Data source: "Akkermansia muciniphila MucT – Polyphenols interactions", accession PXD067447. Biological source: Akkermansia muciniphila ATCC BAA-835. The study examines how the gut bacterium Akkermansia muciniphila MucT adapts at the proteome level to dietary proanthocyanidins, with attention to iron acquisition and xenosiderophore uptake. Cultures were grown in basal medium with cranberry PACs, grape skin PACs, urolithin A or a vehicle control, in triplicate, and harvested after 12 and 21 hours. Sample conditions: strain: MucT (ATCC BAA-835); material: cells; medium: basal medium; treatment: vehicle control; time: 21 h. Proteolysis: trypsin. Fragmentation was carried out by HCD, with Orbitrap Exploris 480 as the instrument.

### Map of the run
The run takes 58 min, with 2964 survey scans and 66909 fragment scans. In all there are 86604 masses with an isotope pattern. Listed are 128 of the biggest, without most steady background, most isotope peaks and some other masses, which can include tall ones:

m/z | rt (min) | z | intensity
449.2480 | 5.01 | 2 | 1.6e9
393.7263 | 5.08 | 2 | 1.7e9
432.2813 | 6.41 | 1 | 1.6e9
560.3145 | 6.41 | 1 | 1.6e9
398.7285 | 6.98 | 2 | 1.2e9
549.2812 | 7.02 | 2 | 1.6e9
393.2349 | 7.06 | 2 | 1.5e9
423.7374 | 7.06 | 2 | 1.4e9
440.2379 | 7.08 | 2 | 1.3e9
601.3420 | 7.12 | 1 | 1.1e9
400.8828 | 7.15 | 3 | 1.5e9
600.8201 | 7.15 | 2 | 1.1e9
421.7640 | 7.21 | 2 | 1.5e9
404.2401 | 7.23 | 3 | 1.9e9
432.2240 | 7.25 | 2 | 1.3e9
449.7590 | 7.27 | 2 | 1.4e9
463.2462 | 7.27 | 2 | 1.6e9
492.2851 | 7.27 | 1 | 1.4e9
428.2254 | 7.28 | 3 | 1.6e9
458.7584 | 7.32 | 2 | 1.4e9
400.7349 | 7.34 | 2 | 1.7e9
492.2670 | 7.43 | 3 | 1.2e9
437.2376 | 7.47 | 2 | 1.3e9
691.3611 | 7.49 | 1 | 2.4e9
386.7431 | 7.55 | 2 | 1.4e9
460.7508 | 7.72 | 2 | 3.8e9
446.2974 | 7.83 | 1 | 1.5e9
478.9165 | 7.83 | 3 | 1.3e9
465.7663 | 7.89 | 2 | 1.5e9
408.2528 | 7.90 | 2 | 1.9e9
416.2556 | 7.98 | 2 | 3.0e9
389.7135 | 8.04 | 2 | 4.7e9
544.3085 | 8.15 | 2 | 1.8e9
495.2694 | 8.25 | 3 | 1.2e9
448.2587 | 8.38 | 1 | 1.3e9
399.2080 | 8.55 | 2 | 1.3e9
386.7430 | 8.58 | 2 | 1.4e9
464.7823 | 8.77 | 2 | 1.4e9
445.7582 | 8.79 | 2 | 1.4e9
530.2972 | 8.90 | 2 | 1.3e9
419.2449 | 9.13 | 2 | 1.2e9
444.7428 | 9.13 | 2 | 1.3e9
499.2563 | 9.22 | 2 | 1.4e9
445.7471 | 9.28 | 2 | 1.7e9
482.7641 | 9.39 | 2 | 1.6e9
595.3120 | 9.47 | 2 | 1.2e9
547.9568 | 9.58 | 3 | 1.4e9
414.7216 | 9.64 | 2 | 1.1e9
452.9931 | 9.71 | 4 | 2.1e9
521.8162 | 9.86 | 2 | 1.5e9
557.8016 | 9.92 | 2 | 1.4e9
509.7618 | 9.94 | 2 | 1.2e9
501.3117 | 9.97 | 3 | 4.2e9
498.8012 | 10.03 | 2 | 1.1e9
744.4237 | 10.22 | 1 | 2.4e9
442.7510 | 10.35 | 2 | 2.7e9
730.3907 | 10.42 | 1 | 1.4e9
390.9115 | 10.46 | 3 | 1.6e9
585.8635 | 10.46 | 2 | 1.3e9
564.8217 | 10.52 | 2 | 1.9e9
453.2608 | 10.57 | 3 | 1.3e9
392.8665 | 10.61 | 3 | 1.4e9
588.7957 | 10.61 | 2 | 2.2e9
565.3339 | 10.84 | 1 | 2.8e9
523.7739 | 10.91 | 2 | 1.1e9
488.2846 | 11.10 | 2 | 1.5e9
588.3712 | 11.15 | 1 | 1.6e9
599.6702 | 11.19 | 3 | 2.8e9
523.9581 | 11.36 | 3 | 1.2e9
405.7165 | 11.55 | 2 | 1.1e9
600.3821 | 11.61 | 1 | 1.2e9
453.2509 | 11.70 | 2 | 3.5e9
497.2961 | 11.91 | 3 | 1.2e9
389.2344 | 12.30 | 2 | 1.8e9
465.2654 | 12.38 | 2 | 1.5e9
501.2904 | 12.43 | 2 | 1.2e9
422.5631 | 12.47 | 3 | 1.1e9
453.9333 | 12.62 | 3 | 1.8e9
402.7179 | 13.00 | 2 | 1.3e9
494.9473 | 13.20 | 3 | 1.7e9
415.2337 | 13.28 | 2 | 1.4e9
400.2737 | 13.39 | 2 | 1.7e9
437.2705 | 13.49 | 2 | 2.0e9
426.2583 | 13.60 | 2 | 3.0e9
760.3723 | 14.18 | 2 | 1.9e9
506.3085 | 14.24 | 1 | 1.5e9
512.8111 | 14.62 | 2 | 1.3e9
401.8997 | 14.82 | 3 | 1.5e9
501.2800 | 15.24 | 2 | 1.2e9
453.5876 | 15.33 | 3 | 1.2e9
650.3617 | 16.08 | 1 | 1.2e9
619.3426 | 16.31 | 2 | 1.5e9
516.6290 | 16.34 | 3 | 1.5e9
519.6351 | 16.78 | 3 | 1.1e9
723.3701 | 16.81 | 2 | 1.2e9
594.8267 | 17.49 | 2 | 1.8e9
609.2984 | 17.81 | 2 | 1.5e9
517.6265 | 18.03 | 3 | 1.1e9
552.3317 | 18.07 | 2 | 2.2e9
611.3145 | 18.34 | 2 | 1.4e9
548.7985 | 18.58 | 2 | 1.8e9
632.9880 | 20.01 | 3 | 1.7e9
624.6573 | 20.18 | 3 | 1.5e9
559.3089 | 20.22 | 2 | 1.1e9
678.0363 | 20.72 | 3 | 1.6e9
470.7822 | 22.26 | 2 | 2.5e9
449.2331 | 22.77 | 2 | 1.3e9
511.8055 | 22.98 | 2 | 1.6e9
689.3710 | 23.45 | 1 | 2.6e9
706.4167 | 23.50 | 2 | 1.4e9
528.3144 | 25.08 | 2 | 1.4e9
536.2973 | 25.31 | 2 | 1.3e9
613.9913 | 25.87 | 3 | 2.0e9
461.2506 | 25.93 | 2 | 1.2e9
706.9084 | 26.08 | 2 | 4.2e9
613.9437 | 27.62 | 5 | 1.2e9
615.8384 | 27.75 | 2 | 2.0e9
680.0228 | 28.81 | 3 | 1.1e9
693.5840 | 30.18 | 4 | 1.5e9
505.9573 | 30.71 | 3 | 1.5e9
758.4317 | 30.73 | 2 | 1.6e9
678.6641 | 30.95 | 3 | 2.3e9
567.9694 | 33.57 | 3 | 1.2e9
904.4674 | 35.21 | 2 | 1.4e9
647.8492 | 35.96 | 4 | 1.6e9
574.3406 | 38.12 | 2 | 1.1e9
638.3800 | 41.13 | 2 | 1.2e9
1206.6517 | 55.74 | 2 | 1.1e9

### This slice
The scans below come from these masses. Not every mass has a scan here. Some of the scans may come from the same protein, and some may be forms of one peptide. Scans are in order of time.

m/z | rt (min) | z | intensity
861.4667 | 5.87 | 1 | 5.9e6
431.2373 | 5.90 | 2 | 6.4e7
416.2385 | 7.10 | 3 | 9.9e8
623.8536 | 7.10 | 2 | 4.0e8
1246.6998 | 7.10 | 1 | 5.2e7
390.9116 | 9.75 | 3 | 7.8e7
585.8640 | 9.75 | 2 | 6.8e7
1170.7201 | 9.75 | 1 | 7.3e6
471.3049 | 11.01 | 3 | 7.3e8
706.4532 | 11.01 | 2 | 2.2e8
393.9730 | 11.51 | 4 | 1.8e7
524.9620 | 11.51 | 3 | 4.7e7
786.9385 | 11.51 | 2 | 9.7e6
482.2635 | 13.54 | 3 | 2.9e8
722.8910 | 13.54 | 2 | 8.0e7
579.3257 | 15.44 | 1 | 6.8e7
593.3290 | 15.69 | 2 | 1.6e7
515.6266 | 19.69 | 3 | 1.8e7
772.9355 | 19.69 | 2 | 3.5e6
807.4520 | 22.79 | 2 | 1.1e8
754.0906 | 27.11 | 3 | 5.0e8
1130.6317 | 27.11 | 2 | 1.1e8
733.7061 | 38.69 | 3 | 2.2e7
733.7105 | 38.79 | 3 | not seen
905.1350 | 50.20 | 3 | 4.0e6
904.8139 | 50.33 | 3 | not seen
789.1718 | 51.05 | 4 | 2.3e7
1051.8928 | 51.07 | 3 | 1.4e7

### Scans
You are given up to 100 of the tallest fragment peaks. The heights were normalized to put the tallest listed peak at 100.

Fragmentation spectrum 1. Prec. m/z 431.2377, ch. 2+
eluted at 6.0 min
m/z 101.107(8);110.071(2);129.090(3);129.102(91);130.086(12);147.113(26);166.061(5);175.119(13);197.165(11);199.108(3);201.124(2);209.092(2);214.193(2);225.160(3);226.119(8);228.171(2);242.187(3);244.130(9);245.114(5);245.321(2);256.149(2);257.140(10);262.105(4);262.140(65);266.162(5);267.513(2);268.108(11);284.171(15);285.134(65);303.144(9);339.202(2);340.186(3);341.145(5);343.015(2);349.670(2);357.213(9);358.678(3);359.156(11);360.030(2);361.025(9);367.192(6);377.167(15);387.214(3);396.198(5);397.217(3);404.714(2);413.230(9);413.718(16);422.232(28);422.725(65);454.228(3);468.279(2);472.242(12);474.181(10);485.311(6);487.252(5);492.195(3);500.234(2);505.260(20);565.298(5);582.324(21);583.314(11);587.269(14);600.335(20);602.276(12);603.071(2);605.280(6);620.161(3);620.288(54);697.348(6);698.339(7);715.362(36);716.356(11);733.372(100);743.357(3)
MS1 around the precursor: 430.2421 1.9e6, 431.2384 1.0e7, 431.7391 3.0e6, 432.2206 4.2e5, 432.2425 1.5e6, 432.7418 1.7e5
Ions assigned:
y(1) +K	147.113
y(2) +D	262.140
y(3) +D	377.167
y(4) +K	505.260
y(5) +D	620.288
y(6) +L	733.372
y(6)(2+)	367.192
b(2) +KL	242.187
b(3) +D	357.213
b(4) +K	485.311
b(5) +D	600.335
b(6) +D	715.362
y(1)-H2O	129.102
y(1)-NH3	130.086
y(2)-H2O	244.130
y(2)-NH3	245.114
y(3)-H2O	359.156
y(4)-H2O	487.252
y(5)-H2O	602.276
y(6)-NH3(2+)	358.678
b(2)-NH3	225.160
b(3)-H2O	339.202
b(3)-NH3	340.186
b(4)-NH3	468.279
b(5)-H2O	582.324
b(5)-NH3	583.314
b(6)-H2O	697.348
b(6)-NH3	698.339
b(6)-NH3(2+)	349.670
a(1)	101.107
a(2)	214.193
precursor-H2O(2+)	422.232
precursor-NH3(2+)	422.725
LDKD internal	472.242
DKDD internal	474.181
Interpretation: KLDKDDK, 0.99
From: Thioredoxin domain (Amuc_0147, B2ULU7)

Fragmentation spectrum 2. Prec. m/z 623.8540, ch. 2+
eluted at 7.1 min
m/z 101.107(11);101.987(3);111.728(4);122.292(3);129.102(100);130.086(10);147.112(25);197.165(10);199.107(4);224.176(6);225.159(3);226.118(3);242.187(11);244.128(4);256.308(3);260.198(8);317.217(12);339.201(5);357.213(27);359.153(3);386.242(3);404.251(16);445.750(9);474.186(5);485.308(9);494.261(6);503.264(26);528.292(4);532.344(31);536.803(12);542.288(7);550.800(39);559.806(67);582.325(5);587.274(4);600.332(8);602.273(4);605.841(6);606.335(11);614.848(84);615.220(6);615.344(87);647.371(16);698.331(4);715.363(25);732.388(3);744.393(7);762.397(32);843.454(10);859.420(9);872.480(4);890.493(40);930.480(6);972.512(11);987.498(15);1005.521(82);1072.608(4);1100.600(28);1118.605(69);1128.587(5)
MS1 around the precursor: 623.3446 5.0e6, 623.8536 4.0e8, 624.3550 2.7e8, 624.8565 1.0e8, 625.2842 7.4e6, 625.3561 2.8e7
Against scan 1, this peptide measures about 385.23 Da heavier. The peaks in common include scan 1's b(2), b(3), b(4), b(5), b(6) and y(1). Shifted by that mass: that scan's y(2) to 647.371 (y(6) here), y(3) to 762.397 (y(7) here), y(4) to 890.493 (y(8) here), y(5) to 1005.521 (y(9) here), y(6) to 1118.605 (y(10) here).
Ions assigned:
y(1) +K	147.112
y(2) +L	260.198
y(3) +G	317.217
y(4) +S	404.251
y(5) +K	532.344
y(6) +D	647.371
y(7) +D	762.397
y(8) +K	890.493
y(8)(2+)	445.750
y(9) +D	1005.521
y(9)(2+)	503.264
y(10) +L	1118.605
y(10)(2+)	559.806
b(2) +KL	242.187
b(3) +D	357.213
b(4) +K	485.308
b(5) +D	600.332
b(6) +D	715.363
b(7) +K	843.454
b(8) +S	930.480
b(9) +G	987.498
b(9)(2+)	494.261
b(10) +L	1100.600
b(10)(2+)	550.800
y(1)-H2O	129.102
y(1)-NH3	130.086
y(4)-H2O	386.242
y(7)-H2O	744.393
y(8)-H2O	872.480
b(2)-H2O	224.176
b(2)-NH3	225.159
b(3)-H2O	339.201
b(5)-H2O	582.325
b(6)-NH3	698.331
b(10)-NH3(2+)	542.288
a(1)	101.107
precursor-H2O(2+)	614.848
precursor-NH3(2+)	615.344
DK internal	244.128
DKD internal	359.153
DKDD internal	474.186
Interpretation: KLDKDDKSGLK, 0.99
From: Thioredoxin domain (Amuc_0147, B2ULU7)

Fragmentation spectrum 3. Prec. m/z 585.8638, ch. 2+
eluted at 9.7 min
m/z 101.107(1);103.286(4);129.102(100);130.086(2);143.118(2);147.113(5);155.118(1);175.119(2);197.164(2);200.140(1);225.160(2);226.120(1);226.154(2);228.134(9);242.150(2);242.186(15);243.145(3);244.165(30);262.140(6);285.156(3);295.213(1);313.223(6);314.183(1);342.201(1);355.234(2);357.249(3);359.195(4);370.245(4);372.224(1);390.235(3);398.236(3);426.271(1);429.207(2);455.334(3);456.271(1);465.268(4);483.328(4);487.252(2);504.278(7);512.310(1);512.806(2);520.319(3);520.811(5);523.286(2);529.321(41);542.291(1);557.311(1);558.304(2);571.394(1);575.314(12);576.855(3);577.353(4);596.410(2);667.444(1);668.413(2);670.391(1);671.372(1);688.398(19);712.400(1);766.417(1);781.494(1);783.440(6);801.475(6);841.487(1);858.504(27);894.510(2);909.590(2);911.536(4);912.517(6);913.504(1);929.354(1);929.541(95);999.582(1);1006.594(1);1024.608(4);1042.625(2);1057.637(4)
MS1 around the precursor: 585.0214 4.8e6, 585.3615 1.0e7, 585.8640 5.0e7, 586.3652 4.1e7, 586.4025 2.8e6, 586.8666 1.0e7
Ions assigned:
y(1) +K	147.113
y(2) +D	262.140
y(3) +K	390.235
y(4) +N	504.278
y(5) +A	575.314
y(6) +L	688.398
y(7) +I	801.475
y(8) +G	858.504
y(9) +A	929.541
y(9)(2+)	465.268
y(10) +K	1057.637
y(10)(2+)	529.321
b(2) +IK	242.186
b(3) +A	313.223
b(4) +G	370.245
b(5) +I	483.328
b(6) +L	596.410
b(7) +A	667.444
b(8) +N	781.494
b(9) +K	909.590
b(10) +D	1024.608
b(10)(2+)	512.806
y(1)-H2O	129.102
y(1)-NH3	130.086
y(3)-H2O	372.224
y(4)-NH3	487.252
y(5)-H2O	557.311
y(6)-H2O	670.391
y(6)-NH3	671.372
y(8)-NH3	841.487
y(9)-H2O	911.536
y(9)-NH3	912.517
y(9)-H2O(2+)	456.271
y(10)-H2O(2+)	520.319
y(10)-NH3(2+)	520.811
b(2)-NH3	225.160
b(3)-H2O	295.213
b(10)-H2O	1006.594
a(5)	455.334
precursor-H2O(2+)	576.855
precursor-NH3(2+)	577.353
KA internal	200.140
AGI internal	242.150
NK internal	243.145
ANK internal	314.183
AGIL internal	355.234
ANKD internal	429.207
immonium K	101.107
Interpretation: IKAGILANKDK, 0.99
From: Thioredoxin domain (Amuc_0147, B2ULU7)

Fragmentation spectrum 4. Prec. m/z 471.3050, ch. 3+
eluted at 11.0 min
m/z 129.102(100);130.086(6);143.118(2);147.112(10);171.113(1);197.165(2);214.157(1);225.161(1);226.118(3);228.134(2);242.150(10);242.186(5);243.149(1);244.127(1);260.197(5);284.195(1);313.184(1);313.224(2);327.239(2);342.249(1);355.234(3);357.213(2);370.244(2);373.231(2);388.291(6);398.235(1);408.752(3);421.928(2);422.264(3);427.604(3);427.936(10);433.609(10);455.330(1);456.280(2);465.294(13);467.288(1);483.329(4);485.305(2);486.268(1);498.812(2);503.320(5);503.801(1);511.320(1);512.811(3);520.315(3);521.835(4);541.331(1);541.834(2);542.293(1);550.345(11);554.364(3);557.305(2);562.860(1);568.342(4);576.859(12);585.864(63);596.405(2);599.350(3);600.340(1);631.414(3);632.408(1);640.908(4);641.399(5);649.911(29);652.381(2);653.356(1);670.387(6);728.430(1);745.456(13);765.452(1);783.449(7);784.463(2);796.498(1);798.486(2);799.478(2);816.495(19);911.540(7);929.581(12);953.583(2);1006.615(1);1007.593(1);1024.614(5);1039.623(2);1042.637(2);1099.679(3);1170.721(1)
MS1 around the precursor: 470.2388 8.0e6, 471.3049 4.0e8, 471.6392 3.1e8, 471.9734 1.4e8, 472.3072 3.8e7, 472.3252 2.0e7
Against scan 3, the neutral mass is about 241.18 Da heavier. Recurring here: that scan's b(2), b(3), b(4), b(5), b(10), b(10)(2+) and y(1). Moved by the same mass: that scan's y(2) to 503.320 (y(4) here), y(3) to 631.414 (y(5) here), y(4) to 745.456 (y(6) here), y(5) to 816.495 (y(7) here), y(6) to 929.581 (y(8) here).
Ions assigned:
y(1) +K	147.112
y(2) +I	260.197
y(3) +K	388.291
y(4) +D	503.320
y(5) +K	631.414
y(6) +N	745.456
y(6)(2+)	373.231
y(7) +A	816.495
y(7)(2+)	408.752
y(8) +L	929.581
y(8)(2+)	465.294
y(9)(2+) +I	521.835
y(10) +G	1099.679
y(10)(2+)	550.345
y(11) +A	1170.721
y(11)(2+)	585.864
y(12)(2+) +K	649.911
y(12)(3+)	433.609
b(2) +IK	242.186
b(3) +A	313.224
b(4) +G	370.244
b(5) +I	483.329
b(10)	1024.614
b(10)(2+)	512.811
b(11)(2+) +K	576.859
y(1)-H2O	129.102
y(1)-NH3	130.086
y(4)-H2O	485.305
y(6)-NH3	728.430
y(7)-H2O	798.486
y(10)-NH3(2+)	541.834
y(12)-H2O(2+)	640.908
y(12)-NH3(2+)	641.399
b(2)-NH3	225.161
b(10)-NH3	1007.593
b(10)-H2O(2+)	503.801
b(11)-NH3(2+)	568.342
a(4)	342.249
GI-CO internal	143.118
GI internal	171.113
AGI internal	242.150
KD internal	244.127
GIL internal	284.195
AGIL internal	355.234
DKI internal	357.213
NKDK internal	486.268
Interpretation: IKAGILANKDKIK, 0.99
From: Thioredoxin domain (Amuc_0147, B2ULU7)

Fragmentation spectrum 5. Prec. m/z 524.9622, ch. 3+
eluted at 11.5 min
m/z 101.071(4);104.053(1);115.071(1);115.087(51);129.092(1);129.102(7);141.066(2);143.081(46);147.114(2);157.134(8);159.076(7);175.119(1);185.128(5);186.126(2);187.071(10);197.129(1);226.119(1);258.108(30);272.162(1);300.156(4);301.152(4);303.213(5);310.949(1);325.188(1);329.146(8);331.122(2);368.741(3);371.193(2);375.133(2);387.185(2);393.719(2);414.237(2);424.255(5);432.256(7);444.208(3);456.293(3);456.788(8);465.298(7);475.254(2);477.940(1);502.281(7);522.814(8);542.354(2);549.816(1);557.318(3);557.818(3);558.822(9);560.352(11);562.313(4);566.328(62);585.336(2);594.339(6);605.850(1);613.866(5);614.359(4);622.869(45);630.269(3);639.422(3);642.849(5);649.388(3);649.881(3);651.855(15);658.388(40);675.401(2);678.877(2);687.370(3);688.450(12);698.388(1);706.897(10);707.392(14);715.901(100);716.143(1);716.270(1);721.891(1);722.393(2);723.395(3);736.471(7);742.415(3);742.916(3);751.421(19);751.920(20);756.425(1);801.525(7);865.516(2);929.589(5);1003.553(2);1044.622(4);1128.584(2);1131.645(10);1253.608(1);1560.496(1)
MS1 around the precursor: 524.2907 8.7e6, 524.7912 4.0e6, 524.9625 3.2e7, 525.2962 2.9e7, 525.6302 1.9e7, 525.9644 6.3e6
Ions assigned:
y(1) +K	147.114
y(2) +R	303.213
y(3) +E	432.256
y(4) +K	560.352
y(5) +K	688.450
y(6) +L	801.525
y(7) +Q	929.589
y(7)(2+)	465.298
y(8) +D	1044.622
y(8)(2+)	522.814
y(9) +S	1131.645
y(9)(2+)	566.328
y(10)(2+) +L	622.869
y(11)(2+) +A	658.388
y(12)(2+) +D	715.901
y(13)(2+) +A	751.421
b(2) +AA	143.081
b(3) +D	258.108
b(4) +A	329.146
y(1)-H2O	129.102
y(7)-H2O(2+)	456.293
y(7)-NH3(2+)	456.788
y(9)-H2O(2+)	557.318
y(9)-NH3(2+)	557.818
y(10)-H2O(2+)	613.866
y(10)-NH3(2+)	614.359
y(11)-H2O(2+)	649.388
y(11)-NH3(2+)	649.881
y(12)-H2O(2+)	706.897
y(12)-NH3(2+)	707.392
y(13)-H2O(2+)	742.415
b(11)-H2O(2+)	562.313
a(2)	115.087
a(4)	301.152
AL-CO internal	157.134
AD-CO internal	159.076
AL internal	185.128
AD internal	187.071
ALS internal	272.162
DAL internal	300.156
SDQ internal	331.122
ADAL internal	371.193
DALS internal	387.185
LSDQ internal	444.208
immonium Q	101.071
y(13)-H2O(2+) M+1	742.916
y(13)(2+) M+1	751.920
Interpretation: AADALSDQLKKERK, 0.99
From: Thioredoxin domain (Amuc_0147, B2ULU7)

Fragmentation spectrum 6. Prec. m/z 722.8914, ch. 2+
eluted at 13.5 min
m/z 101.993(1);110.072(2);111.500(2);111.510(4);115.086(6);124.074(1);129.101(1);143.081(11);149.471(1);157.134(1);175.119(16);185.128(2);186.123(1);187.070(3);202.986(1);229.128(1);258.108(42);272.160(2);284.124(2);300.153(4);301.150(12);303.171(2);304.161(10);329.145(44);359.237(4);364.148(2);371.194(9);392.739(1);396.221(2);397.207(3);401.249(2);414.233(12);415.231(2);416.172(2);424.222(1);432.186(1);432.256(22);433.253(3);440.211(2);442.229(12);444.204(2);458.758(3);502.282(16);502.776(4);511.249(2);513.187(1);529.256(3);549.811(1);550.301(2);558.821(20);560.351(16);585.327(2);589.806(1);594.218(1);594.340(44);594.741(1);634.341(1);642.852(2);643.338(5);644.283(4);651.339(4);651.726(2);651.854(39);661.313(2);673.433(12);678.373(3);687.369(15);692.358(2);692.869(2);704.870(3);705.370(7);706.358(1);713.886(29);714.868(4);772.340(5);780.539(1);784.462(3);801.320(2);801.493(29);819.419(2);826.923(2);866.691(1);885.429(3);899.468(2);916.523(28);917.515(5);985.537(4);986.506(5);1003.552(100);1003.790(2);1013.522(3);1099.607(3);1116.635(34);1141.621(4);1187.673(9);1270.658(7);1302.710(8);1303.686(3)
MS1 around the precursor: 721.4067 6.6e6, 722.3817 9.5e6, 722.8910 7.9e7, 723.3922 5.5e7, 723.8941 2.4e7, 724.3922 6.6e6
Relative to scan 5, the neutral mass is about 128.10 Da lighter. Recurring here: scan 5's b(2), b(3) and b(4). Moved by the same mass: that scan's y(2) to 175.119 (y(1) here), y(3) to 304.161 (y(2) here), y(4) to 432.256 (y(3) here), y(5) to 560.351 (y(4) here), y(6) to 673.433 (y(5) here).
Ions assigned:
y(1) +R	175.119
y(2) +E	304.161
y(3) +K	432.256
y(4) +K	560.351
y(5) +L	673.433
y(6) +Q	801.493
y(6)(2+)	401.249
y(7) +D	916.523
y(7)(2+)	458.758
y(8) +S	1003.552
y(8)(2+)	502.282
y(9) +L	1116.635
y(9)(2+)	558.821
y(10) +A	1187.673
y(10)(2+)	594.340
y(11) +D	1302.710
y(11)(2+)	651.854
y(12)(2+) +A	687.369
b(2) +AA	143.081
b(3) +D	258.108
b(4) +A	329.145
b(5) +L	442.229
b(6) +S	529.256
b(7) +D	644.283
b(8) +Q	772.340
b(9) +L	885.429
b(10) +K	1013.522
b(11) +K	1141.621
b(12) +E	1270.658
y(3)-NH3	415.231
y(6)-NH3	784.462
y(6)-NH3(2+)	392.739
y(8)-H2O	985.537
y(9)-NH3	1099.607
y(9)-H2O(2+)	549.811
y(11)-H2O(2+)	642.852
y(11)-NH3(2+)	643.338
y(12)-H2O(2+)	678.373
b(5)-H2O	424.222
b(6)-H2O	511.249
a(2)	115.086
a(4)	301.150
a(5)	414.233
precursor-H2O(2+)	713.886
AL-CO internal	157.134
AL internal	185.128
AD internal	187.070
ALS internal	272.160
DAL internal	300.153
ADAL internal	371.194
Interpretation: AADALSDQLKKER, 0.99
From: Thioredoxin domain (Amuc_0147, B2ULU7)

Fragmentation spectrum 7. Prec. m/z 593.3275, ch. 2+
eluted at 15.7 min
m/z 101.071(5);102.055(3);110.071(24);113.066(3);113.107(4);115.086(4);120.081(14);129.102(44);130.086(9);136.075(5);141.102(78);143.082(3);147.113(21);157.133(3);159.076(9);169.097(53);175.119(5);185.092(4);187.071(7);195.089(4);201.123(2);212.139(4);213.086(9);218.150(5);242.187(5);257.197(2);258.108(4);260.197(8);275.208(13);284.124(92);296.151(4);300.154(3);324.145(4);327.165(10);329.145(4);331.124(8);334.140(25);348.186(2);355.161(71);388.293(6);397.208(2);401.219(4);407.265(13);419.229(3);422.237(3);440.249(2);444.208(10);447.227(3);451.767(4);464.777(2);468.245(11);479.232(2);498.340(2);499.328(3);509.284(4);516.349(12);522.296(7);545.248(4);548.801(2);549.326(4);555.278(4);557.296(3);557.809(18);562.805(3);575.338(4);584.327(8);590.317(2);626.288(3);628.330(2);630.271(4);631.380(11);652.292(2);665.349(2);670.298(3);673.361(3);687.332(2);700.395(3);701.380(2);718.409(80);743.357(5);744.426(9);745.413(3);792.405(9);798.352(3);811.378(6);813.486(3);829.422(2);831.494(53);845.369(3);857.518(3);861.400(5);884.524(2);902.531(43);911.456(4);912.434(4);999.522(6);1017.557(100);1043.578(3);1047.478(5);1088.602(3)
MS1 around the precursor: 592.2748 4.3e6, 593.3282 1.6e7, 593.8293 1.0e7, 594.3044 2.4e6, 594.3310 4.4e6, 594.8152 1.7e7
Ions assigned:
y(1) +K	147.113
y(2) +K	275.208
y(3) +L	388.293
y(4) +Q	516.349
y(5) +D	631.380
y(6) +S	718.409
y(7) +L	831.494
y(8) +A	902.531
y(8)(2+)	451.767
y(9) +D	1017.557
y(9)(2+)	509.284
y(10) +A	1088.602
b(2) +[Delta:H(2)C(2)]-AA	169.097
b(3) +D	284.124
b(4) +A	355.161
b(5) +L	468.245
b(6) +S	555.278
b(7) +D	670.298
y(1)-H2O	129.102
y(1)-NH3	130.086
y(2)-H2O	257.197
y(4)-H2O	498.340
y(4)-NH3	499.328
y(6)-H2O	700.395
y(6)-NH3	701.380
y(7)-H2O	813.486
y(8)-H2O	884.524
b(7)-H2O	652.292
a(2)	141.102
a(4)	327.165
a(5)	440.249
precursor-H2O(2+)	584.327
AD-CO internal	159.076
AD internal	187.071
LS internal	201.123
LK internal	242.187
ADA internal	258.108
DAL internal	300.154
SDQ internal	331.124
LSDQ internal	444.208
immonium Q	101.071
Interpretation: [Delta:H(2)C(2)]-AADALSDQLKK, 0.85
From: Thioredoxin domain (Amuc_0147, B2ULU7)

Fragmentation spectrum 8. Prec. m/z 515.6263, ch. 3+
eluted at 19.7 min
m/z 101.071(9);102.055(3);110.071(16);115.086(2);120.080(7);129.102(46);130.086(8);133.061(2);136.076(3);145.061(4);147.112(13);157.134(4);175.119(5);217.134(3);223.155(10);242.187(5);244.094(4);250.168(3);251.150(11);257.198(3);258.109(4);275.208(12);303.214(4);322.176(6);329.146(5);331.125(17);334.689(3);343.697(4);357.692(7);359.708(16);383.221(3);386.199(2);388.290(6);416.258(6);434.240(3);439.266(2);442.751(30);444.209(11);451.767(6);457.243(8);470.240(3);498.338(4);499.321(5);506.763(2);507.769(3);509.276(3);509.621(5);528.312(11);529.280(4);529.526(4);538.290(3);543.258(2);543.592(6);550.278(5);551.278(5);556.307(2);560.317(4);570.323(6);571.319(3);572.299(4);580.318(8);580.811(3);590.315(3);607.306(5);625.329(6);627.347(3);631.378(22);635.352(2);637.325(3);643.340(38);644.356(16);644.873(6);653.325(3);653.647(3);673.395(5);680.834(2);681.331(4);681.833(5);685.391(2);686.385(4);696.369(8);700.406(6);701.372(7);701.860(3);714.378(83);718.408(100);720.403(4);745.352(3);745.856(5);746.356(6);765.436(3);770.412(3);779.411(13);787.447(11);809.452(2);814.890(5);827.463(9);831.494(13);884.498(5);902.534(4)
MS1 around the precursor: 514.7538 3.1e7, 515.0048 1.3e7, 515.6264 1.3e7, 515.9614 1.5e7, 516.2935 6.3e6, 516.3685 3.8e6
Relative to scan 7, this peptide measures about 359.22 Da heavier. Recurring here: scan 7's y(2), y(3), y(5), y(6), y(7), y(8), y(8)(2+) and y(9)(2+). Shifted by that mass: scan 7's b(2) to 528.312 (b(6) here), b(3) to 643.340 (b(7) here), b(4) to 714.378 (b(8) here), b(5) to 827.463 (b(9) here).
Ions assigned:
y(1) +K	147.112
y(2) +K	275.208
y(3) +L	388.290
y(5) +DQ	631.378
y(6) +S	718.408
y(6)(2+)	359.708
y(7) +L	831.494
y(8) +A	902.534
y(8)(2+)	451.767
y(9)(2+) +D	509.276
y(11)(2+) +AA	580.318
b(2) +SG	145.061
b(6)	528.312
b(7) +D	643.340
b(7)(2+)	322.176
b(8) +A	714.378
b(8)(2+)	357.692
b(9) +L	827.463
y(1)-H2O	129.102
y(1)-NH3	130.086
y(2)-H2O	257.198
y(4)-H2O	498.338
y(4)-NH3	499.321
y(4)-NH3(2+)	250.168
y(6)-H2O	700.406
y(6)-NH3	701.372
y(11)-H2O(2+)	571.319
y(12)-H2O(2+)	635.352
y(14)-H2O(2+)	720.403
b(5)-H2O	439.266
b(7)-H2O	625.329
b(8)-H2O	696.369
b(9)-H2O	809.452
a(8)	686.385
precursor-H2O(3+)	509.621
LK internal	242.187
DQ internal	244.094
AAD internal	258.109
AADA internal	329.146
SDQ internal	331.125
LSDQ internal	444.209
immonium Q	101.071
Interpretation: SGLKAADALSDQLKK, 0.99
From: Thioredoxin domain (Amuc_0147, B2ULU7)

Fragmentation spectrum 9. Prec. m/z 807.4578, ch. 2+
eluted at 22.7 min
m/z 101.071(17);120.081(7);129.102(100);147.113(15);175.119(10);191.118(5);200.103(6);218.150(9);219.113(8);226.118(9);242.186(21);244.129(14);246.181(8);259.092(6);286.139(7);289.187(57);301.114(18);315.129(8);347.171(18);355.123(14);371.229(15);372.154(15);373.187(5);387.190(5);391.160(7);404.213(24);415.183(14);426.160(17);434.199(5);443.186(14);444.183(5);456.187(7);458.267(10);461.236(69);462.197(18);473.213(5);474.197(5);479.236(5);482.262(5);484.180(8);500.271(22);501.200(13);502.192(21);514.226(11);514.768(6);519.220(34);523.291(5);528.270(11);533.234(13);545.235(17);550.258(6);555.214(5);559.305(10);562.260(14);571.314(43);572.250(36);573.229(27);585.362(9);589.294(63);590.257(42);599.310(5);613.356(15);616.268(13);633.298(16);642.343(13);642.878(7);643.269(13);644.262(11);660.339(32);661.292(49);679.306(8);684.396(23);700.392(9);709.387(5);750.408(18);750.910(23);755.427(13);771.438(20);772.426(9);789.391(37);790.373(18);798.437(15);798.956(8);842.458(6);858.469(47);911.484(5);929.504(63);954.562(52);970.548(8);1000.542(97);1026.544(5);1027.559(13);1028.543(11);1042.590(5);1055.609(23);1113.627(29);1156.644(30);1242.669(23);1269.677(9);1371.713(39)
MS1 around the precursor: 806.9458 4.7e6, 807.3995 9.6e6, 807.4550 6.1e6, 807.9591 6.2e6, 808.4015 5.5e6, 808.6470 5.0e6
Ions assigned:
y(1) +K	147.113
y(2) +V	246.181
y(9)	954.562
y(10) +T	1055.609
y(11) +T	1156.644
y(12)(2+) +K	642.878
y(13)(2+) +D	700.392
y(14)(2+) +T	750.910
b(4)	458.267
b(5) +T	559.305
b(10)	1028.543
b(10)(2+)	514.768
b(11)(2+) +L	571.314
b(12) +Q	1269.677
y(1)-H2O	129.102
b(6)-H2O	642.343
precursor-NH3(2+)	798.956
immonium Q	101.071
Interpretation: LTDKTTPAEALQVVK, 0.90
From: Thioredoxin domain (Amuc_0147, B2ULU7)
Probably mixed in: IKEEIAASSLPEAVR, charge 2, m/z 806.95; its peaks: y(1) 175.119, b(2) 242.186, b(3) 371.229, b(4) 500.271, b(5) 613.356, b(6) 684.396, b(7) 755.427, y(7) 771.438, b(8) 842.458, y(8) 858.469, y(9) 929.504, y(10) 1000.542, y(11) 1113.627, y(12) 1242.669, y(13) 1371.713

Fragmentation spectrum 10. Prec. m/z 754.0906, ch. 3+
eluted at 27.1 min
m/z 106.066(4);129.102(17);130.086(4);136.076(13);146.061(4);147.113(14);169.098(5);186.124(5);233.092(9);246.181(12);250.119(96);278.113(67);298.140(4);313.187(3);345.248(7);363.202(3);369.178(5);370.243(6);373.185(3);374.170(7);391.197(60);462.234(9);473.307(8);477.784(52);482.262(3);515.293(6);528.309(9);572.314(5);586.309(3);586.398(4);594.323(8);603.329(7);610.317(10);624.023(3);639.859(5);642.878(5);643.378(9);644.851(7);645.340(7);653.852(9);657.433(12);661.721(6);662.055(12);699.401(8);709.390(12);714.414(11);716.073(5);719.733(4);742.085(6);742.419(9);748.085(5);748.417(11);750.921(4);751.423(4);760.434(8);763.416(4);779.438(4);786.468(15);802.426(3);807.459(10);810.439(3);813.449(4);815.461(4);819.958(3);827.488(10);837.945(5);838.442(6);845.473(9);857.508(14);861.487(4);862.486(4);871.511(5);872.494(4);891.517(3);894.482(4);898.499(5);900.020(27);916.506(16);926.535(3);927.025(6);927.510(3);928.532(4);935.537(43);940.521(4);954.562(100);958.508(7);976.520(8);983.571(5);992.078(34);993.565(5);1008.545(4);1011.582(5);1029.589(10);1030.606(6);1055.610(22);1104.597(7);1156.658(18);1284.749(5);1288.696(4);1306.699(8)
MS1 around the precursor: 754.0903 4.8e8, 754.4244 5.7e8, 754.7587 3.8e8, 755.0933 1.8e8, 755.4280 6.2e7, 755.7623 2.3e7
Relative to scan 9, this peptide measures about 646.35 Da heavier. Shared peaks include that scan's y(1), y(2), y(9), y(10), y(11), y(12)(2+) and y(14)(2+). Moved by the same mass, divided by the ion's charge: that scan's b(4) to 1104.597 (b(10) here), b(10)(2+) to 837.945 (b(16)(2+) here), b(11)(2+) to 894.482 (b(17)(2+) here).
Ions assigned:
y(1) +K	147.113
y(2) +V	246.181
y(3) +V	345.248
y(4) +Q	473.307
y(5) +L	586.398
y(6) +A	657.433
y(7) +E	786.468
y(8) +A	857.508
y(9) +P	954.562
y(9)(2+)	477.784
y(10) +T	1055.610
y(10)(2+)	528.309
y(11) +T	1156.658
y(12) +K	1284.749
y(12)(2+)	642.878
y(14)(2+) +TD	750.921
y(15)(2+) +L	807.459
y(16)(2+) +K	871.511
y(17)(2+) +G	900.020
y(18)(2+) +A	935.537
y(18)(3+)	624.023
y(19)(2+) +L	992.078
y(19)(3+)	661.721
y(20)(3+) +Y	716.073
b(2) +NY	278.113
b(3) +L	391.197
b(4) +A	462.234
b(7) +GKL	760.434
b(8) +T	861.487
b(9) +D	976.520
b(10) +K	1104.597
b(11)(2+) +T	603.329
b(12) +T	1306.699
b(12)(2+)	653.852
b(15)(2+) +PAE	802.426
b(16)(2+) +A	837.945
b(17)(2+) +L	894.482
b(18)(2+) +Q	958.508
y(1)-H2O	129.102
y(1)-NH3	130.086
y(18)-H2O(2+)	926.535
y(18)-NH3(2+)	927.025
y(19)-NH3(2+)	983.571
b(3)-H2O	373.185
b(3)-NH3	374.170
b(7)-H2O	742.419
b(11)-H2O(2+)	594.323
b(12)-H2O	1288.696
b(12)-H2O(2+)	644.851
b(12)-NH3(2+)	645.340
a(2)	250.119
a(3)	363.202
precursor-H2O(3+)	748.085
precursor-NH3(3+)	748.417
PA internal	169.098
GK internal	186.124
PAE internal	298.140
ALQ internal	313.187
PAEA internal	369.178
LAGK internal	370.243
PAEAL internal	482.262
PAEALQ internal	610.317
immonium Y	136.076
y(19)(3+) M+1	662.055
y(14)(2+) M+1	751.423
b(16)(2+) M+1	838.442
b(8) M+1	862.486
Interpretation: NYLAGKLTDKTTPAEALQVVK, 0.99
From: Thioredoxin domain (Amuc_0147, B2ULU7)

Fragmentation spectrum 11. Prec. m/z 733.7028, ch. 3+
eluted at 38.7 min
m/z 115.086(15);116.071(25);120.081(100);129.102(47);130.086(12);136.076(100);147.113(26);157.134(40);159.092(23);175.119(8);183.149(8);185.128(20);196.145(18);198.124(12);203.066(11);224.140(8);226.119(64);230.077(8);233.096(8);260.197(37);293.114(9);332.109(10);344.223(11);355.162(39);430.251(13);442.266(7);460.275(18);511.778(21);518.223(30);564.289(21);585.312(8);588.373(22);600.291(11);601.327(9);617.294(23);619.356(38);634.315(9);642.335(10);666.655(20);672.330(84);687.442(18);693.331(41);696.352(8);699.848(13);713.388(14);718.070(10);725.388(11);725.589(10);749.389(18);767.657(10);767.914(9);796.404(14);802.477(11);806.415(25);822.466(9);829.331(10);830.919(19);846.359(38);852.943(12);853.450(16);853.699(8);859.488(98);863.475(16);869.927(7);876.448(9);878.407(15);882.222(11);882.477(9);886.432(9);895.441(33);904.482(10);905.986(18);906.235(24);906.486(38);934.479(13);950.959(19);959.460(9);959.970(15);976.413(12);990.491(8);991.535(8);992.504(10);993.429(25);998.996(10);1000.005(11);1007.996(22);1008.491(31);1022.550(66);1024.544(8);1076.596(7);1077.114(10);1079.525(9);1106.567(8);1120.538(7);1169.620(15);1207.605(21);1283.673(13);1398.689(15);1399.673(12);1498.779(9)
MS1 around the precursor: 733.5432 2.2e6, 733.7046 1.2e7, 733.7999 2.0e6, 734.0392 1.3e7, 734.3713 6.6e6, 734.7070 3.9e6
Ions assigned:
y(1) +K	147.113
y(2) +I	260.197
y(4) +AE	460.275
y(5) +K	588.373
y(6) +V	687.442
y(6)(2+)	344.223
y(8) +GD	859.488
y(8)(2+)	430.251
y(9) +Y	1022.550
y(9)(2+)	511.778
y(10) +F	1169.620
y(10)(2+)	585.312
y(11) +N	1283.673
y(11)(2+)	642.335
y(12) +D	1398.689
y(12)(2+)	699.848
y(13)(2+) +V	749.389
y(14)(2+) +Y	830.919
y(15)(2+) +E	895.441
y(16)(2+) +Q	959.460
y(17)(2+) +P	1007.996
y(17)(3+)	672.330
b(2) +LA	185.128
y(1)-H2O	129.102
y(1)-NH3	130.086
y(4)-H2O	442.266
y(15)-H2O(2+)	886.432
y(16)-NH3(2+)	950.959
y(17)-H2O(2+)	998.996
a(2)	157.134
PQ-CO internal	198.124
PQ internal	226.119
DN internal	230.077
EY internal	293.114
PQE internal	355.162
PQEY internal	518.223
PQEYV internal	617.294
immonium F	120.081
immonium Y	136.076
y(17)(2+) M+1	1008.491
Interpretation: LAPQEYVDNFYGDVKAEIK, 0.99
From: Thioredoxin domain (Amuc_0147, B2ULU7)

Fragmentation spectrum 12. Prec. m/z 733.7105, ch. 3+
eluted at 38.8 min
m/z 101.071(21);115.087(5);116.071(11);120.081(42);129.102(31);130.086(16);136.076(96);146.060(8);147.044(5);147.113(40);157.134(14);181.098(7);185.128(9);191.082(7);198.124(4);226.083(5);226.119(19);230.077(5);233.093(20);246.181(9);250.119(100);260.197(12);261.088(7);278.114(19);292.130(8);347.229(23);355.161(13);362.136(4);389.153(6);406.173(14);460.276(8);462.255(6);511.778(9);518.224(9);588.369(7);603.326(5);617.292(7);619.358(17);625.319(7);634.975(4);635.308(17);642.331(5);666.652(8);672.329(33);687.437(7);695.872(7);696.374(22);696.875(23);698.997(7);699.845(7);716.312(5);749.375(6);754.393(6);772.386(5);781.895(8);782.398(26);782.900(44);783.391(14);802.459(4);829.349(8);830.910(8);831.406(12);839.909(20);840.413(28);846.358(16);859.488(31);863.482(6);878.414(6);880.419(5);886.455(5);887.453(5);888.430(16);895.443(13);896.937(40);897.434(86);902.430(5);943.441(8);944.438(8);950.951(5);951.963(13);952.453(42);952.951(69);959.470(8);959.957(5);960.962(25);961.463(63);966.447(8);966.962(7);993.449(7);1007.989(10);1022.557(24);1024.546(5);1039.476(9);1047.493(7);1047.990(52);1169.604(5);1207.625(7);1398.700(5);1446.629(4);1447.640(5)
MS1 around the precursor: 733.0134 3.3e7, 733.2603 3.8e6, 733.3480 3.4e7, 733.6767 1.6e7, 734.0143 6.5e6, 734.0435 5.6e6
The same precursor as scan 11 and at about the same time. Recurring here: scan 11's y(12), y(12)(2+), y(13)(2+), y(14)(2+), y(15)(2+), y(16)(2+), y(17)(2+) and y(17)(3+).
Ions assigned:
y(1) +K	147.113
y(2) +I	260.197
y(4) +AE	460.276
y(5) +K	588.369
y(6) +V	687.437
y(7) +D	802.459
y(8) +G	859.488
y(9) +Y	1022.557
y(9)(2+)	511.778
y(10) +F	1169.604
y(11)(2+) +N	642.331
y(12) +D	1398.700
y(12)(2+)	699.845
y(13)(2+) +V	749.375
y(14)(2+) +Y	830.910
y(15)(2+) +E	895.443
y(16)(2+) +Q	959.470
y(17)(2+) +P	1007.989
y(17)(3+)	672.329
b(2) +LA	185.128
y(1)-H2O	129.102
y(1)-NH3	130.086
y(16)-NH3(2+)	950.951
b(7)-H2O	783.391
b(16)-H2O(2+)	896.937
b(16)-NH3(2+)	897.434
b(17)-H2O(2+)	961.463
a(2)	157.134
PQE internal	355.161
PQEY internal	518.224
PQEYV internal	617.292
immonium Q	101.071
immonium F	120.081
immonium Y	136.076
y(14)(2+) M+1	831.406
Interpretation: LAPQEYVDNFYGDVKAEIK, 0.90
From: Thioredoxin domain (Amuc_0147, B2ULU7)
Probably mixed in: NYQNDGDSVYRLFYDTVK, charge 3, m/z 733.01; its peaks: y(2) 246.181, b(2) 278.114, y(3) 347.229, b(3) 406.173, y(4) 462.255, y(5) 625.319, y(6) 772.386

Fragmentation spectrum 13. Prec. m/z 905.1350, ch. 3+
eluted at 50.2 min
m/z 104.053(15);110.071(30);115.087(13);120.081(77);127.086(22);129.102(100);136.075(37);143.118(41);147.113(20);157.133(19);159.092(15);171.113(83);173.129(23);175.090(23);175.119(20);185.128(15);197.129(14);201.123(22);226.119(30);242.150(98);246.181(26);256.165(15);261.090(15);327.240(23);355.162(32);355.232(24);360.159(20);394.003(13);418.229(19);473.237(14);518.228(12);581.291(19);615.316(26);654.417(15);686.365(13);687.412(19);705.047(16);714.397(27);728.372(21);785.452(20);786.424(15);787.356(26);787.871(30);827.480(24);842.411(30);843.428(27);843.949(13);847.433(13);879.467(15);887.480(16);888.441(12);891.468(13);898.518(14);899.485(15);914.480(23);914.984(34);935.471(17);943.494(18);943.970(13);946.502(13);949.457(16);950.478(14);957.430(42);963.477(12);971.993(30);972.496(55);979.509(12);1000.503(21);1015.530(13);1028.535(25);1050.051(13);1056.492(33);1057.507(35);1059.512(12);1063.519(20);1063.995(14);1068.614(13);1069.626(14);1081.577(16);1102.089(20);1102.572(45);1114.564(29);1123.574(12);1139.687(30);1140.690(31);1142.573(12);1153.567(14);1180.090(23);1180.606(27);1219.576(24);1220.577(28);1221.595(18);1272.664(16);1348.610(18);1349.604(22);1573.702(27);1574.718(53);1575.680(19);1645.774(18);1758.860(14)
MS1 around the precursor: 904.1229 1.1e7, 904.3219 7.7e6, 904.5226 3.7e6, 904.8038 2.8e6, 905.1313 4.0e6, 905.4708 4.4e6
Ions assigned:
y(1) +K	147.113
y(2) +V	246.181
y(4) +GD	418.229
y(5) +Y	581.291
y(6) +F	728.372
y(7) +N	842.411
y(8) +D	957.430
y(9) +V	1056.492
y(10) +Y	1219.576
y(11) +E	1348.610
y(13) +PQ[Deamidated]	1574.718
y(16)(2+) +KLA	943.970
y(17)(2+) +L	1000.503
y(18)(2+) +V	1050.051
y(19)(2+) +E	1114.564
y(20)(2+) +M	1180.090
b(2) +VA	171.113
b(3) +A	242.150
b(4) +L	355.232
b(6) +ME	615.316
b(7) +V	714.397
b(8) +L	827.480
b(11) +KLA	1139.687
y(1)-H2O	129.102
a(2)	143.118
a(4)	327.240
AAL internal	256.165
MEV internal	360.159
immonium M	104.053
immonium F	120.081
immonium Y	136.075
b(11) M+1	1140.690
y(10) M+1	1220.577
y(11) M+1	1349.604
Interpretation: VAALMEVLKLAPQ[Deamidated]EYVDNFYGDVK, 0.95
From: Thioredoxin domain (Amuc_0147, B2ULU7)

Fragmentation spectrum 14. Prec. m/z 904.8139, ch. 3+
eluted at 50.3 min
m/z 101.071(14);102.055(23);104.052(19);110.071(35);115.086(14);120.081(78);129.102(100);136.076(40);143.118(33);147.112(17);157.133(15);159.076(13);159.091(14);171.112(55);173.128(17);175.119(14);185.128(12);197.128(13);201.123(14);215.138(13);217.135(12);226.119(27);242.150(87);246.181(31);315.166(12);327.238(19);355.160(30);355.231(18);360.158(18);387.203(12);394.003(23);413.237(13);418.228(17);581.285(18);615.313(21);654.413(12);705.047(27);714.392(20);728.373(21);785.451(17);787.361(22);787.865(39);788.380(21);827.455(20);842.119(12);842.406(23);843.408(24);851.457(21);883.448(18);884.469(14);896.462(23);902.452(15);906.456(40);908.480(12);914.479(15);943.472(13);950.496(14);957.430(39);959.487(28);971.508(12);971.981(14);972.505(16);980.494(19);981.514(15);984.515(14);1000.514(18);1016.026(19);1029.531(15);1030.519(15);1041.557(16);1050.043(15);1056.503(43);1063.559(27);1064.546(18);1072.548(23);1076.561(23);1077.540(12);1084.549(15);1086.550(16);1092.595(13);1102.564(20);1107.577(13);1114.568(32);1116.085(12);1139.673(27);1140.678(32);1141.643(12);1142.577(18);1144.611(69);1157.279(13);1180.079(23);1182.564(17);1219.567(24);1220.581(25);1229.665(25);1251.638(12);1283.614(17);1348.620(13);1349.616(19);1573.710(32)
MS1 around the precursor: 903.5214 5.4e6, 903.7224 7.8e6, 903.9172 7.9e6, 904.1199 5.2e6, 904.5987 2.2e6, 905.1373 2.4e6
Relative to scan 13, this peptide measures about 0.96 Da lighter. Shared peaks include that scan's y(4), y(5), y(6), y(7), y(8), y(9), y(10) and y(11). Shifted by that mass, divided by the ion's charge: that scan's y(16)(2+) to 943.472.
Ions assigned:
y(1) +K	147.112
y(2) +V	246.181
y(4) +GD	418.228
y(5) +Y	581.285
y(6) +F	728.373
y(7) +N	842.406
y(8) +D	957.430
y(9) +V	1056.503
y(10) +Y	1219.567
y(11) +E	1348.620
y(13) +PQ	1573.710
y(13)(2+)	787.361
y(16)(2+) +KLA	943.472
b(2) +VA	171.112
b(3) +A	242.150
b(4) +L	355.231
b(6) +ME	615.313
b(7) +V	714.392
b(8) +L	827.455
b(11) +KLA	1139.673
y(1)-H2O	129.102
b(18)-NH3(2+)	984.515
a(2)	143.118
a(4)	327.238
PQE internal	355.160
MEV internal	360.158
AALM internal	387.203
immonium Q	101.071
immonium E	102.055
immonium M	104.052
immonium F	120.081
immonium Y	136.076
y(13)(2+) M+1	787.865
y(7) M+1	843.408
b(11) M+1	1140.678
y(11) M+1	1349.616
Interpretation: VAALMEVLKLAPQEYVDNFYGDVK, 0.90
From: Thioredoxin domain (Amuc_0147, B2ULU7)

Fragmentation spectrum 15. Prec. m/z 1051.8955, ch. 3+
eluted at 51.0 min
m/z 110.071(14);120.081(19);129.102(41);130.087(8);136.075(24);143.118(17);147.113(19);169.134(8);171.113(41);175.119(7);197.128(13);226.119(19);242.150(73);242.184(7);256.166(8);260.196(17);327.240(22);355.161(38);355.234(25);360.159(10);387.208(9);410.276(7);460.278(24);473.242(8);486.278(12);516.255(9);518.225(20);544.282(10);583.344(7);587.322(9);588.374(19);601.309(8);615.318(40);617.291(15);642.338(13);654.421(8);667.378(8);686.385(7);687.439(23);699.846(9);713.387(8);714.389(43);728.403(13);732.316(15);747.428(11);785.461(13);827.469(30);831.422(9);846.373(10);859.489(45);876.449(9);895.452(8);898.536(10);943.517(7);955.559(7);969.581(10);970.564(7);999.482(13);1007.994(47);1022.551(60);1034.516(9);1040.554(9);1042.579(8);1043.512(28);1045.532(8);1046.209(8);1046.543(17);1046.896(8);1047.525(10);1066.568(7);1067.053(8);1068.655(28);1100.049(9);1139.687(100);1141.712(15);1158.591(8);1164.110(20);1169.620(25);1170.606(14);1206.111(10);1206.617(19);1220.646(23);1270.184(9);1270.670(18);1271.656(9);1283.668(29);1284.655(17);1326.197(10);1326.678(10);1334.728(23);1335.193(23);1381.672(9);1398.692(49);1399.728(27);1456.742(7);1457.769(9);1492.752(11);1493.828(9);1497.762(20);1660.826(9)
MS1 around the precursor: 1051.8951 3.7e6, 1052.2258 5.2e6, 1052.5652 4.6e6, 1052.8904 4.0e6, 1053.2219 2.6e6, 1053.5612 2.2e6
Relative to scan 14, this peptide measures about 441.24 Da heavier. Shared peaks include that scan's b(2), b(3), b(4), b(6), b(7), b(8), b(11) and y(1). Moved by the same mass: scan 14's y(2) to 687.439 (y(6) here), y(4) to 859.489 (y(8) here), y(5) to 1022.551 (y(9) here), y(6) to 1169.620 (y(10) here), y(7) to 1283.668 (y(11) here).
Ions assigned:
y(1) +K	147.113
y(2) +I	260.196
y(4) +AE	460.278
y(5) +K	588.374
y(6) +V	687.439
y(8) +GD	859.489
y(9) +Y	1022.551
y(10) +F	1169.620
y(11) +N	1283.668
y(11)(2+)	642.338
y(12) +D	1398.692
y(12)(2+)	699.846
y(13) +V	1497.762
y(14) +Y	1660.826
y(15)(2+) +E	895.452
y(17)(2+) +PQ	1007.994
y(18)(2+) +A	1043.512
y(19)(2+) +L	1100.049
y(20)(2+) +K	1164.110
y(21)(2+) +L	1220.646
y(22)(2+) +V	1270.184
y(25)(2+) +LME	1456.742
b(2) +VA	171.113
b(3) +A	242.150
b(4) +L	355.234
b(5) +M	486.278
b(6) +E	615.318
b(7) +V	714.389
b(8) +L	827.469
b(9) +K	955.559
b(10) +L	1068.655
b(11) +A	1139.687
b(14) +PQE	1493.828
b(14)(2+)	747.428
b(19)(2+)	1066.568
y(1)-H2O	129.102
y(1)-NH3	130.087
y(2)-H2O	242.184
y(12)-NH3	1381.672
y(17)-NH3(2+)	999.482
y(18)-H2O(2+)	1034.516
y(23)-NH3(2+)	1326.197
a(2)	143.118
a(4)	327.240
a(6)	587.322
precursor-NH3(3+)	1046.209
PQ internal	226.119
AAL internal	256.166
PQE internal	355.161
MEV internal	360.159
AALM internal	387.208
KLAP internal	410.276
LMEV internal	473.242
PQEY internal	518.225
PQEYV internal	617.291
PQEYVD internal	732.316
immonium F	120.081
immonium Y	136.075
precursor-NH3(3+) M+1	1046.543
Interpretation: VAALMEVLKLAPQEYVDNFYGDVKAEIK, 0.99
From: Thioredoxin domain (Amuc_0147, B2ULU7)

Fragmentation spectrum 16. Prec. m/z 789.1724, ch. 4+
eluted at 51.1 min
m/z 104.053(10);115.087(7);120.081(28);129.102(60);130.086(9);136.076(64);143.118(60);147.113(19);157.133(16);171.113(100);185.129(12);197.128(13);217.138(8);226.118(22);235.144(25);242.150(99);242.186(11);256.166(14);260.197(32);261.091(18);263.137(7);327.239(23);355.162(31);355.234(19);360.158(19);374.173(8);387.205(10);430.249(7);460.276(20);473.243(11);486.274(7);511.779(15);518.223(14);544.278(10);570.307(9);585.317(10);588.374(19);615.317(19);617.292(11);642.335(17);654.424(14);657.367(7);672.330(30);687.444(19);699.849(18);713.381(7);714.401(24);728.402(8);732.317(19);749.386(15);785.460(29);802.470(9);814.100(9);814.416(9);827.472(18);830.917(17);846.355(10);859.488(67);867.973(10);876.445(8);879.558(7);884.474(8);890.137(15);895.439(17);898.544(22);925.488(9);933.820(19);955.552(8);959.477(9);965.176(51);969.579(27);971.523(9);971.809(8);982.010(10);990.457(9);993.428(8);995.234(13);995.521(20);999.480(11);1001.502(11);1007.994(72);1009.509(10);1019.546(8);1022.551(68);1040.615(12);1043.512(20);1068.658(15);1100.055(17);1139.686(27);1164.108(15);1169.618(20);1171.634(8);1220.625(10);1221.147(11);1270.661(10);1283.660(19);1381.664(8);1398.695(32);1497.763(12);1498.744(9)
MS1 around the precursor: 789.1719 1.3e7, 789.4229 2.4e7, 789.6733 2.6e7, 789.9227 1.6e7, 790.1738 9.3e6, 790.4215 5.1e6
Same neutral mass as scan 15, at another charge and at about the same time. Recurring here: that scan's y(12), y(12)(2+), y(13), y(15)(2+), y(17)(2+), y(18)(2+), y(19)(2+) and y(20)(2+).
Ions assigned:
y(1) +K	147.113
y(2) +I	260.197
y(4) +AE	460.276
y(5) +K	588.374
y(6) +V	687.444
y(7) +D	802.470
y(8) +G	859.488
y(8)(2+)	430.249
y(9) +Y	1022.551
y(9)(2+)	511.779
y(10) +F	1169.618
y(10)(2+)	585.317
y(11) +N	1283.660
y(11)(2+)	642.335
y(12) +D	1398.695
y(12)(2+)	699.849
y(13) +V	1497.763
y(13)(2+)	749.386
y(14)(2+) +Y	830.917
y(15)(2+) +E	895.439
y(16)(2+) +Q	959.477
y(17)(2+) +P	1007.994
y(17)(3+)	672.330
y(18)(2+) +A	1043.512
y(19)(2+) +L	1100.055
y(20)(2+) +K	1164.108
y(21)(3+) +L	814.100
y(23)(3+) +EV	890.137
y(24)(3+) +M	933.820
y(25)(3+) +L	971.523
b(2) +VA	171.113
b(3) +A	242.150
b(4) +L	355.234
b(5) +M	486.274
b(6) +E	615.317
b(8) +VL	827.472
b(10) +KL	1068.658
b(11) +A	1139.686
y(1)-H2O	129.102
y(1)-NH3	130.086
y(2)-H2O	242.186
y(12)-NH3	1381.664
y(17)-NH3(2+)	999.480
a(2)	143.118
a(4)	327.239
AL-CO internal	157.133
AL internal	185.129
PQ internal	226.118
YV-CO internal	235.144
AAL internal	256.166
ME internal	261.091
YV internal	263.137
PQE internal	355.162
MEV internal	360.158
LME internal	374.173
AALM internal	387.205
LMEV internal	473.243
PQEY internal	518.223
PQEYV internal	617.292
PQEYVD internal	732.317
immonium M	104.053
immonium F	120.081
immonium Y	136.076
Interpretation: VAALMEVLKLAPQEYVDNFYGDVKAEIK, 0.99
From: Thioredoxin domain (Amuc_0147, B2ULU7)

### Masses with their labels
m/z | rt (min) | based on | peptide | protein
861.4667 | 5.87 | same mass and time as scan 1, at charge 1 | KLDKDDK | Thioredoxin domain (B2ULU7)
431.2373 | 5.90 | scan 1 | KLDKDDK | Thioredoxin domain (B2ULU7)
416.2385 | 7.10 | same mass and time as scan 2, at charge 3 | KLDKDDKSGLK | Thioredoxin domain (B2ULU7)
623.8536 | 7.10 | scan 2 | KLDKDDKSGLK | Thioredoxin domain (B2ULU7)
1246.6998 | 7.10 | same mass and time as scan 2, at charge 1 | KLDKDDKSGLK | Thioredoxin domain (B2ULU7)
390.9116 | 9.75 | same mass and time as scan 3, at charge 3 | IKAGILANKDK | Thioredoxin domain (B2ULU7)
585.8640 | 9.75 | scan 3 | IKAGILANKDK | Thioredoxin domain (B2ULU7)
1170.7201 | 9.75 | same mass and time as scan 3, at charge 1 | IKAGILANKDK | Thioredoxin domain (B2ULU7)
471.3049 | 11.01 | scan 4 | IKAGILANKDKIK | Thioredoxin domain (B2ULU7)
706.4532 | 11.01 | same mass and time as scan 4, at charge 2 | IKAGILANKDKIK | Thioredoxin domain (B2ULU7)
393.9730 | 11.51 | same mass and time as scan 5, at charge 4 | AADALSDQLKKERK | Thioredoxin domain (B2ULU7)
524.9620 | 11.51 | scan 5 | AADALSDQLKKERK | Thioredoxin domain (B2ULU7)
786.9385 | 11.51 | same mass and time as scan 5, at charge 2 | AADALSDQLKKERK | Thioredoxin domain (B2ULU7)
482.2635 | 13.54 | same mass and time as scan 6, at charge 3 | AADALSDQLKKER | Thioredoxin domain (B2ULU7)
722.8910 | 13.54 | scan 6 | AADALSDQLKKER | Thioredoxin domain (B2ULU7)
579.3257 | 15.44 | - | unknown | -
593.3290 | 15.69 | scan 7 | [Delta:H(2)C(2)]-AADALSDQLKK | Thioredoxin domain (B2ULU7)
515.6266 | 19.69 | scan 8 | SGLKAADALSDQLKK | Thioredoxin domain (B2ULU7)
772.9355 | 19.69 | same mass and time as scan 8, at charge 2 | SGLKAADALSDQLKK | Thioredoxin domain (B2ULU7)
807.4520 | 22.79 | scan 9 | LTDKTTPAEALQVVK | Thioredoxin domain (B2ULU7)
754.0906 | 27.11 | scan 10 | NYLAGKLTDKTTPAEALQVVK | Thioredoxin domain (B2ULU7)
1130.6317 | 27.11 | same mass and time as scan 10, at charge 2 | NYLAGKLTDKTTPAEALQVVK | Thioredoxin domain (B2ULU7)
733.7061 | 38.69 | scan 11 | LAPQEYVDNFYGDVKAEIK | Thioredoxin domain (B2ULU7)
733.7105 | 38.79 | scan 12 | LAPQEYVDNFYGDVKAEIK | Thioredoxin domain (B2ULU7)
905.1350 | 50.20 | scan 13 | VAALMEVLKLAPQ[Deamidated]EYVDNFYGDVK | Thioredoxin domain (B2ULU7)
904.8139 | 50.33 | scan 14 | VAALMEVLKLAPQEYVDNFYGDVK | Thioredoxin domain (B2ULU7)
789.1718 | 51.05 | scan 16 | VAALMEVLKLAPQEYVDNFYGDVKAEIK | Thioredoxin domain (B2ULU7)
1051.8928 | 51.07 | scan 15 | VAALMEVLKLAPQEYVDNFYGDVKAEIK | Thioredoxin domain (B2ULU7)

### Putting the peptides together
- Scans 1, 2, 3, 4, 5, 6, 7, 8, 9, 10, 11, 12, 13, 14, 15 and 16: 13 peptides of Thioredoxin domain (Amuc_0147, B2ULU7). These scans cover residues 164-216, 220-240 and 297-309 of its 321 residues.